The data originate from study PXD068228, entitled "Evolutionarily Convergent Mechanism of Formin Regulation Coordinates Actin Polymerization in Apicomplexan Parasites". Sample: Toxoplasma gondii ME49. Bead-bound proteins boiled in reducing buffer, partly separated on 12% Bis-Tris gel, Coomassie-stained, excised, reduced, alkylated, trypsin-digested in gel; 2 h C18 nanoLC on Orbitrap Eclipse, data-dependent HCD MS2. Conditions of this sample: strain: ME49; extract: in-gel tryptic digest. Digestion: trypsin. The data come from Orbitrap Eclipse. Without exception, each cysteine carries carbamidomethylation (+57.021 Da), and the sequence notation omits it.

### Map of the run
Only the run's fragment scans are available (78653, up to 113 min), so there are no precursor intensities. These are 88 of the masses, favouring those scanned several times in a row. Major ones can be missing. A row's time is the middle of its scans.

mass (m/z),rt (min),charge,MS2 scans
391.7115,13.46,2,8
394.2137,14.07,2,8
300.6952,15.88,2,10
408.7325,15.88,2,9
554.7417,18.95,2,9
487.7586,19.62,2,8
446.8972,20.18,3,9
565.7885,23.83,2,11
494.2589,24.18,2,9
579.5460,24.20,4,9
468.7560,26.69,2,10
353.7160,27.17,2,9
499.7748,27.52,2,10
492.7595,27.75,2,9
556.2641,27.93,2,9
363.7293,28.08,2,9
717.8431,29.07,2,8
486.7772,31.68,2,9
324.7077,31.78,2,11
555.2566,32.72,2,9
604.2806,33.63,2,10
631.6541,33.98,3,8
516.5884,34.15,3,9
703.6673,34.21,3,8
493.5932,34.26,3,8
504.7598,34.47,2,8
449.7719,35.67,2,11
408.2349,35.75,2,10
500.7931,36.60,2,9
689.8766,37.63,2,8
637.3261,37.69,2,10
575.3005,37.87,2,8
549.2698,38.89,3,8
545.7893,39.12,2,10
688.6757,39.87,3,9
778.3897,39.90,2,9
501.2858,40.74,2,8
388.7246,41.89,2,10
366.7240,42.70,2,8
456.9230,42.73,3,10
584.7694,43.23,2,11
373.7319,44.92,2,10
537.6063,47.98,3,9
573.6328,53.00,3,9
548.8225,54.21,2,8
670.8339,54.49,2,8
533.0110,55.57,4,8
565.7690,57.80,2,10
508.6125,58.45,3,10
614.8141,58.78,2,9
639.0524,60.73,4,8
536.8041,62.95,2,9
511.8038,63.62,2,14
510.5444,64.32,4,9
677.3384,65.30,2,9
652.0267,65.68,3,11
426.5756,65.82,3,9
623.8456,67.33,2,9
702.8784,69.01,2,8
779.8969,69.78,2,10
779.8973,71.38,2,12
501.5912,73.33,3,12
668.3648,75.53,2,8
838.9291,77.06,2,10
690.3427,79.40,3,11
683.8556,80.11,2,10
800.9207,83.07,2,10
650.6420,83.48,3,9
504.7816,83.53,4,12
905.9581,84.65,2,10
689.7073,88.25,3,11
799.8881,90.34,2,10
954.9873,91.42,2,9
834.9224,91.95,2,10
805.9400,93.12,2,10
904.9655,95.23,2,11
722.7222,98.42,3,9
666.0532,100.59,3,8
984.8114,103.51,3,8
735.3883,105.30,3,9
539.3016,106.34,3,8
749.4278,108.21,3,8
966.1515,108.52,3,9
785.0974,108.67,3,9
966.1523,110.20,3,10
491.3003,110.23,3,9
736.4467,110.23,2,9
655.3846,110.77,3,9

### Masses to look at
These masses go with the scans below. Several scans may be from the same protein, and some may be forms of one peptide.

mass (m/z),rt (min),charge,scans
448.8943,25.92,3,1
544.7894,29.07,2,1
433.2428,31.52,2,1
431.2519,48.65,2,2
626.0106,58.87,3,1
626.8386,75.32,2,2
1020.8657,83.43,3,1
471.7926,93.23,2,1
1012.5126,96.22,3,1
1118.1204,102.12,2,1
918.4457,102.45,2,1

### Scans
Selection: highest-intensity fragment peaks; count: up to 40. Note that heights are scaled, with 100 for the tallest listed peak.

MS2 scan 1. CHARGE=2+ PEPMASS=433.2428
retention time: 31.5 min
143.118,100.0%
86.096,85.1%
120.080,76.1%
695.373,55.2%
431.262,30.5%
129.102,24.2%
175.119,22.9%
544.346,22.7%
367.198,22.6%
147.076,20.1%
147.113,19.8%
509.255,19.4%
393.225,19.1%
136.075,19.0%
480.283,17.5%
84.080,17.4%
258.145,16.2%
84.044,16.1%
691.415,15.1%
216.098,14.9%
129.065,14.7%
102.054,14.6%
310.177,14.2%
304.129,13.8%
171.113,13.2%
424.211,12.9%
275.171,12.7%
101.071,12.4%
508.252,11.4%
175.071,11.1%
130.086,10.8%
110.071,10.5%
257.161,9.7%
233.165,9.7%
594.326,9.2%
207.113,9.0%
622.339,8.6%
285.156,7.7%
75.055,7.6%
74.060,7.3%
Marked peaks:
- 147.113: y1 +K
- 275.171: y2 +Q
- 431.262: y4 +GV
- 544.346: y5 +L
- 691.415: y6 +F
- 175.071: b2 +SS
- 129.102: y1-H2O
- 130.086: y1-NH3
- 257.161: y2-H2O
- 258.145: y2-NH3
- 304.129: b3-H2O
- 147.076: a2
- 285.156: internal GVQ
- 84.044: immonium Q-NH3
- 84.080: immonium K-NH3
- 86.096: immonium L/I
- 101.071: immonium Q
- 120.080: immonium F
Matches:
1) SSFLGVQK: 99%
Protein: Nucleoporin autopeptidase (TGME49_259640, A0A125YI50)

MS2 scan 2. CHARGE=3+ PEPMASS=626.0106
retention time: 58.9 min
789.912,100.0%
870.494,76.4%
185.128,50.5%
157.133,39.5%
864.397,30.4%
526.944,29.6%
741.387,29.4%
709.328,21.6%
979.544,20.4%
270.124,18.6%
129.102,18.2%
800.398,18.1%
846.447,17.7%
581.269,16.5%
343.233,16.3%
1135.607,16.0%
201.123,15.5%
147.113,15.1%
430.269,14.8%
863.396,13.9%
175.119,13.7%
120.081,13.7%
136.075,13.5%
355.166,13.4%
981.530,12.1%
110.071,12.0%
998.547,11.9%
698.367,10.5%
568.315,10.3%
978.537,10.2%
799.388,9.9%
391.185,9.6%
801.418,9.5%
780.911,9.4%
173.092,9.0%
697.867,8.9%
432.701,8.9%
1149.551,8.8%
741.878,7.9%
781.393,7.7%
Marked peaks:
- 147.113: y1 +K
- 343.233: y3 +PV
- 430.269: y4 +S
- 870.494: y8
- 998.547: y9 +Q
- 1135.607: y10 +H
- 568.315: y10^2
- 697.867: y13^2 +TSA
- 741.387: y14^2 +S
- 789.912: y15^2 +P
- 526.944: y15^3
- 846.447: y16^2 +L
- 185.128: b2 +AL
- 129.102: y1-H2O
- 981.530: y9-NH3
- 780.911: y15-H2O^2
- 781.393: y15-NH3^2
- 157.133: a2
- 581.269: internal PSTSAH
- 110.071: immonium H
- 698.367: y13^2 M+1
Matches:
1) ALLPSTSAHQPTLESPVK: 99%
Protein: Nucleoporin autopeptidase (TGME49_259640, A0A125YI50)

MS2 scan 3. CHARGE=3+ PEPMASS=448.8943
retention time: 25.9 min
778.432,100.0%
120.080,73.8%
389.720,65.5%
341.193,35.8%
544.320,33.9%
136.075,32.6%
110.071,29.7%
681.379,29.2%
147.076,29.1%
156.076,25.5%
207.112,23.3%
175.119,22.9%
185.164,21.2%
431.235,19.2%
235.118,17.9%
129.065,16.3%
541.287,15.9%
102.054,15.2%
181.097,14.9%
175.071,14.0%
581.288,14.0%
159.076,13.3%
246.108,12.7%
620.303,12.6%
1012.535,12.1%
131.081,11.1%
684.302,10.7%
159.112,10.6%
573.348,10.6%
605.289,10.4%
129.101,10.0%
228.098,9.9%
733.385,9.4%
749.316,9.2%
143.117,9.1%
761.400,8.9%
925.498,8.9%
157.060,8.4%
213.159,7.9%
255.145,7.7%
Marked peaks:
- 175.119: y1 +R
- 431.235: y3 +QQ
- 544.320: y4 +L
- 681.379: y5 +H
- 341.193: y5^2
- 778.432: y6 +P
- 389.720: y6^2
- 925.498: y7 +F
- 1012.535: y8 +S
- 175.071: b2 +SS
- 761.400: y6-NH3
- 157.060: b2-H2O
- 147.076: a2
- 131.081: internal SA-CO
- 159.076: internal SA
- 228.098: internal SSA-H2O
- 235.118: internal PH
- 246.108: internal SSA
- 110.071: immonium H
- 120.080: immonium F
Matches:
1) SSSASFPHLQQR: 98%
Protein: Nucleoporin autopeptidase (TGME49_259640, A0A125YI50)

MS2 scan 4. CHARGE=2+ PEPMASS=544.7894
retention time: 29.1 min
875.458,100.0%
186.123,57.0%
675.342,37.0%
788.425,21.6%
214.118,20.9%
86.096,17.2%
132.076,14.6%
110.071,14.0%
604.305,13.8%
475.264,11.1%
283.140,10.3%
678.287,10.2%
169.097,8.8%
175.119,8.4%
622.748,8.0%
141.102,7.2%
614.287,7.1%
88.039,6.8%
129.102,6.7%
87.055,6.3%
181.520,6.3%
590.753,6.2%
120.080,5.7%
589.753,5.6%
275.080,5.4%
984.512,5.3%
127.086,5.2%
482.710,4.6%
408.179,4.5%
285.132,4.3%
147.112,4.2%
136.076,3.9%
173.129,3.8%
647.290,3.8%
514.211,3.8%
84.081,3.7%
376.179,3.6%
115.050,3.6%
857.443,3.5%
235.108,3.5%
Marked peaks:
- 175.119: y1 +R
- 475.264: y4 +SVN
- 604.305: y5 +E
- 675.342: y6 +A
- 788.425: y7 +L
- 875.458: y8 +S
- 214.118: b2 +NV
- 857.443: y8-H2O
- 283.140: b3-H2O
- 87.055: a1
- 186.123: a2
- 86.096: immonium L/I
Matches:
1) NVSLAESVNR: 99%
Protein: Nucleoporin autopeptidase (TGME49_259640, A0A125YI50)

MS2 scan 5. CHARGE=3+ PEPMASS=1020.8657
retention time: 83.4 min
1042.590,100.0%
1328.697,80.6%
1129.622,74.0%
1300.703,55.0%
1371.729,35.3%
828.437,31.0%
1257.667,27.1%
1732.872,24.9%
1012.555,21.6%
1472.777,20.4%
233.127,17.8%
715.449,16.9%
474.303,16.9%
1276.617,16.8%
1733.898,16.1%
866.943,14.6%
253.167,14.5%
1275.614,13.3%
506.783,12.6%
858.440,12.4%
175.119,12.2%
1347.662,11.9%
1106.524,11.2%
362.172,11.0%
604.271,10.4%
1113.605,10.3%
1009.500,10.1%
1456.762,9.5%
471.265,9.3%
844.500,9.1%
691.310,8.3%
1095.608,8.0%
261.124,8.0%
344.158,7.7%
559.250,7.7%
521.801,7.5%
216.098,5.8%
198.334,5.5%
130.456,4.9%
Marked peaks:
- 175.119: y1 +R
- 474.303: y4 +SLV
- 715.449: y6 +QL
- 844.500: y7 +E
- 1042.590: y9 +PT
- 521.801: y9^2
- 1129.622: y10 +S
- 1371.729: y12 +NQ
- 1472.777: y13 +T
- 1732.872: y15 +PY
- 866.943: y15^2
- 1347.662: y25^2
- 828.437: b7
- 471.265: b8^2 +L
- 1012.555: b9 +A
- 506.783: b9^2
- 1113.605: b10 +T
- 1257.667: b12 +SG
- 1328.697: b13 +A
- 858.440: y15-NH3^2
- 253.167: b2-NH3
- 1095.608: b10-H2O
- 1300.703: a13
- 216.098: internal TN
- 233.127: internal PY-CO
- 261.124: internal PY
- 344.158: internal TNQ
- 362.172: internal PYT
- 559.250: internal PFQAD
- 604.271: internal PYTNQ
- 691.310: internal PYTNQS
Matches:
1) LRPFQADLATSGAPYTNQSPTEQLSLVR: 99%
Protein: Nucleoporin autopeptidase (TGME49_259640, A0A125YI50)

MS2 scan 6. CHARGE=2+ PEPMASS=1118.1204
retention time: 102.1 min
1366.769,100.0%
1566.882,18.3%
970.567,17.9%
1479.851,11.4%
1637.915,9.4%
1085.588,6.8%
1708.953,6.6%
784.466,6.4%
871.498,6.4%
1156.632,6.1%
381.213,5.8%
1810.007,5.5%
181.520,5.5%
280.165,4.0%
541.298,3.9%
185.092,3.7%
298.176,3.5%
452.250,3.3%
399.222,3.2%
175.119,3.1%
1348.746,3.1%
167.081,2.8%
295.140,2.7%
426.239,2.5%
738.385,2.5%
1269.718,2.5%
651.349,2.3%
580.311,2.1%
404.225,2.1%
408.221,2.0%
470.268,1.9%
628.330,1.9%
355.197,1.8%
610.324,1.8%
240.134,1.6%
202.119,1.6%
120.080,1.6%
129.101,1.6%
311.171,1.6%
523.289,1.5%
Marked peaks:
- 175.119: y1 +R
- 404.225: y4 +AAS
- 784.466: y8
- 871.498: y9 +S
- 970.567: y10 +V
- 1085.588: y11 +D
- 1156.632: y12 +A
- 1269.718: y13 +L
- 1366.769: y14 +P
- 1479.851: y15 +L
- 1566.882: y16 +S
- 1637.915: y17 +A
- 1708.953: y18 +A
- 1810.007: y19 +T
- 426.239: b5
- 1348.746: y14-H2O
- 295.140: b4-H2O
- 408.221: b5-H2O
- 580.311: b7-H2O
- 651.349: b8-H2O
- 167.081: internal PS-H2O
- 185.092: internal PS
- 280.165: internal PSL-H2O
- 298.176: internal PSL
- 355.197: internal VSPA
- 399.222: internal PSLT
- 541.298: internal PSLTAA
Matches:
1) GAPSLTAASLPLADVSPALVAASR: 99%
Protein: Nucleoporin autopeptidase (TGME49_259640, A0A125YI50)

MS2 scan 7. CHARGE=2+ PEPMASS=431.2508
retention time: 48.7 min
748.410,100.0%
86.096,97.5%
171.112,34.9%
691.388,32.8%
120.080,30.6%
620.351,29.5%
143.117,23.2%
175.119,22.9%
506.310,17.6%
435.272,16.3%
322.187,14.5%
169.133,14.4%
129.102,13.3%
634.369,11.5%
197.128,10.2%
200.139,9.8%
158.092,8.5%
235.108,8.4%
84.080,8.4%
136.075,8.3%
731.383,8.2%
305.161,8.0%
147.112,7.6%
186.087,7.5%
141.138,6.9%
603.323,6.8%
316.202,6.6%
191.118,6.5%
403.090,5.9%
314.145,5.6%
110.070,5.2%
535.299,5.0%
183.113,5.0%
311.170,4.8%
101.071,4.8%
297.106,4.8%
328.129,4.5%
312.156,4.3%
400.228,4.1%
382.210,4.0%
Marked peaks:
- 175.119: y1 +R
- 322.187: y2 +F
- 435.272: y3 +L
- 506.310: y4 +A
- 620.351: y5 +N
- 691.388: y6 +A
- 748.410: y7 +G
- 171.112: b2 +LG
- 158.092: y1-NH3
- 305.161: y2-NH3
- 603.323: y5-NH3
- 731.383: y7-NH3
- 143.117: a2
- 186.087: internal AN
- 314.145: internal GANA
- 86.096: immonium L/I
- 120.080: immonium F
Matches:
1) LGANALFR: 99%
Protein: Nucleoporin autopeptidase (TGME49_259640, A0A125YI50)

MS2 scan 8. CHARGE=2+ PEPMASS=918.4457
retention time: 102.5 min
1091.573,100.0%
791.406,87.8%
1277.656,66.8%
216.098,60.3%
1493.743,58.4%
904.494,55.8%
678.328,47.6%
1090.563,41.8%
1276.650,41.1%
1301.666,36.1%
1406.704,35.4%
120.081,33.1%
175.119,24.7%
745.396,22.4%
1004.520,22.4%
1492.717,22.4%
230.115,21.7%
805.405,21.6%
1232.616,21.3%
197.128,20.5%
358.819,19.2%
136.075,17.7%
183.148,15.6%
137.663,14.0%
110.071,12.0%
Marked peaks:
- 175.119: y1 +R
- 678.328: y5
- 791.406: y6 +L
- 904.494: y7 +L
- 1090.563: y8 +W
- 1276.650: y9 +W
- 1492.717: y11 +SE
- 216.098: b2 +SQ
Matches:
1) SQQSEWWLLTELCR: 99%
Protein: Nucleoporin autopeptidase (TGME49_259640, A0A125YI50)

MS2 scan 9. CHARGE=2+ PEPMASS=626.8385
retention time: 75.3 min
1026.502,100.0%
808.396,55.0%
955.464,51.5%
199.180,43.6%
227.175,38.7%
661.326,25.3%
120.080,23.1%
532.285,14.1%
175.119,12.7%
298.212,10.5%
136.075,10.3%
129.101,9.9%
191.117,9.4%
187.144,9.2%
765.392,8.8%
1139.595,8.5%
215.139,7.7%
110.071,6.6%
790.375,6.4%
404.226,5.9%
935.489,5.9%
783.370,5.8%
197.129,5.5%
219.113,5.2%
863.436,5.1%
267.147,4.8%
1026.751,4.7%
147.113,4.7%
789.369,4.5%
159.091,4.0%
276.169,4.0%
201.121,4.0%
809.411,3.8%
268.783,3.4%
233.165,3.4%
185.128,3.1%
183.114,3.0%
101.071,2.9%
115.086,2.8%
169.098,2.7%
Marked peaks:
- 175.119: y1 +R
- 276.169: y2 +T
- 404.226: y3 +Q
- 532.285: y4 +Q
- 661.326: y5 +E
- 808.396: y6 +F
- 955.464: y7 +F
- 1026.502: y8 +A
- 1139.595: y9 +L
- 227.175: b2 +LL
- 298.212: b3 +A
- 199.180: a2
- 185.128: internal LA
- 191.117: internal AF-CO
- 219.113: internal AF
- 101.071: immonium Q
- 120.080: immonium F
Matches:
1) LLAFFEQQTR: 99%
Protein: Nucleoporin autopeptidase (TGME49_259640, A0A125YI50)

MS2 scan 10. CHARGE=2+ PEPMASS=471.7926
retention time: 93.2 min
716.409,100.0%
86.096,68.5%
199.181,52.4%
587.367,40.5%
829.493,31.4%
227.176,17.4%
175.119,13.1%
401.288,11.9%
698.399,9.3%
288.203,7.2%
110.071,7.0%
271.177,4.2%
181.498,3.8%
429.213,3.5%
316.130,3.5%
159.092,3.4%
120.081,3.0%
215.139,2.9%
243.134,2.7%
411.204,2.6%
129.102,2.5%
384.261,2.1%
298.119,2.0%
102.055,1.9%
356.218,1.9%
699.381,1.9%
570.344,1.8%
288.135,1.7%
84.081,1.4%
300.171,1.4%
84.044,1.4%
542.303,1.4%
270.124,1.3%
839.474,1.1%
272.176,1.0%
Marked peaks:
- 175.119: y1 +R
- 288.203: y2 +L
- 401.288: y3 +L
- 587.367: y4 +W
- 716.409: y5 +E
- 829.493: y6 +L
- 227.176: b2 +LL
- 356.218: b3 +E
- 542.303: b4 +W
- 271.177: y2-NH3
- 384.261: y3-NH3
- 570.344: y4-NH3
- 698.399: y5-H2O
- 699.381: y5-NH3
- 199.181: a2
- 215.139: internal LE-CO
- 243.134: internal LE
- 272.176: internal WL-CO
- 288.135: internal EW-CO
- 298.119: internal EW-H2O
- 300.171: internal WL
- 316.130: internal EW
- 411.204: internal LEW-H2O
- 429.213: internal LEW
- 84.044: immonium E-H2O
- 86.096: immonium L/I
- 102.055: immonium E
- 159.092: immonium W
Matches:
1) LLEWLLR: 99%
Protein: Nucleoporin autopeptidase (TGME49_259640, A0A125YI50)

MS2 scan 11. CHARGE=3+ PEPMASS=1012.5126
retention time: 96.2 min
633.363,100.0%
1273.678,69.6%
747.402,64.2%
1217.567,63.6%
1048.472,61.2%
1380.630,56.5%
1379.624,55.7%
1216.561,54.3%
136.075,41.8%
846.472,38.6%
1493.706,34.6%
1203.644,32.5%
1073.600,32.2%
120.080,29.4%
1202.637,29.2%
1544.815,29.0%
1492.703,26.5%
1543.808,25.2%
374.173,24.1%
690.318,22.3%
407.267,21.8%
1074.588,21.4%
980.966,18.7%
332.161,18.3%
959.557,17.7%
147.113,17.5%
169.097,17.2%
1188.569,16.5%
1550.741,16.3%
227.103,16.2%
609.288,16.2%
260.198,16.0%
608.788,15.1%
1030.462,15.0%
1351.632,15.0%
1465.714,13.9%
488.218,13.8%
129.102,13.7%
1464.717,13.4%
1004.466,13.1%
Marked peaks:
- 147.113: y1 +K
- 260.198: y2 +L
- 407.267: y3 +F
- 633.363: y5 +PE
- 747.402: y6 +N
- 846.472: y7 +V
- 959.557: y8 +L
- 1073.600: y9 +N
- 1202.637: y10 +E
- 1273.678: y11 +A
- 1543.808: y15
- 1048.472: b10
- 1216.561: b12 +PA
- 608.788: b12^2
- 1379.624: b13 +Y
- 690.318: b13^2
- 1492.703: b14 +L
- 129.102: y1-H2O
- 1030.462: b10-H2O
- 1188.569: a12
- 1351.632: a13
- 1464.717: a14
- 169.097: internal PA
- 227.103: internal PE
- 332.161: internal PAY
- 374.173: internal PEF
- 488.218: internal NPEF
- 120.080: immonium F
- 136.075: immonium Y
- 609.288: b12^2 M+1
- 1203.644: y10 M+1
- 1217.567: b12 M+1
- 1380.630: b13 M+1
- 1465.714: a14 M+1
- 1493.706: b14 M+1
- 1544.815: y15 M+1
Matches:
1) AGFAEADRETPAYLGGGVAENLVNPEFLK: 99%
Protein: Nucleoporin autopeptidase (TGME49_259640, A0A125YI50)

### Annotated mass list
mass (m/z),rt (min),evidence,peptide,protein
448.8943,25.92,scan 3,SSSASFPHLQQR,Nucleoporin autopeptidase (A0A125YI50)
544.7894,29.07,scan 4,NVSLAESVNR,Nucleoporin autopeptidase (A0A125YI50)
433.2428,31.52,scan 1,SSFLGVQK,Nucleoporin autopeptidase (A0A125YI50)
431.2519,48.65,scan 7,LGANALFR,Nucleoporin autopeptidase (A0A125YI50)
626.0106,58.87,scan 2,ALLPSTSAHQPTLESPVK,Nucleoporin autopeptidase (A0A125YI50)
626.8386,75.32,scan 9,LLAFFEQQTR,Nucleoporin autopeptidase (A0A125YI50)
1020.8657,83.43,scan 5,LRPFQADLATSGAPYTNQSPTEQLSLVR,Nucleoporin autopeptidase (A0A125YI50)
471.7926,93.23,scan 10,LLEWLLR,Nucleoporin autopeptidase (A0A125YI50)
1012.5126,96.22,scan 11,AGFAEADRETPAYLGGGVAENLVNPEFLK,Nucleoporin autopeptidase (A0A125YI50)
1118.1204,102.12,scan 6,GAPSLTAASLPLADVSPALVAASR,Nucleoporin autopeptidase (A0A125YI50)
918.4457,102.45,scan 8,SQQSEWWLLTELCR,Nucleoporin autopeptidase (A0A125YI50)

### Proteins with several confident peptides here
- Scans 1, 2, 3, 4, 5, 6, 7, 8, 9, 10 and 11: 11 peptides of Nucleoporin autopeptidase (TGME49_259640, A0A125YI50). These scans cover residues 1288-1305, 1349-1356, 1361-1399, 1524-1535, 1660-1711, 1807-1820, 1854-1863, 1963-1969 and 2026-2033 of its 2894 residues.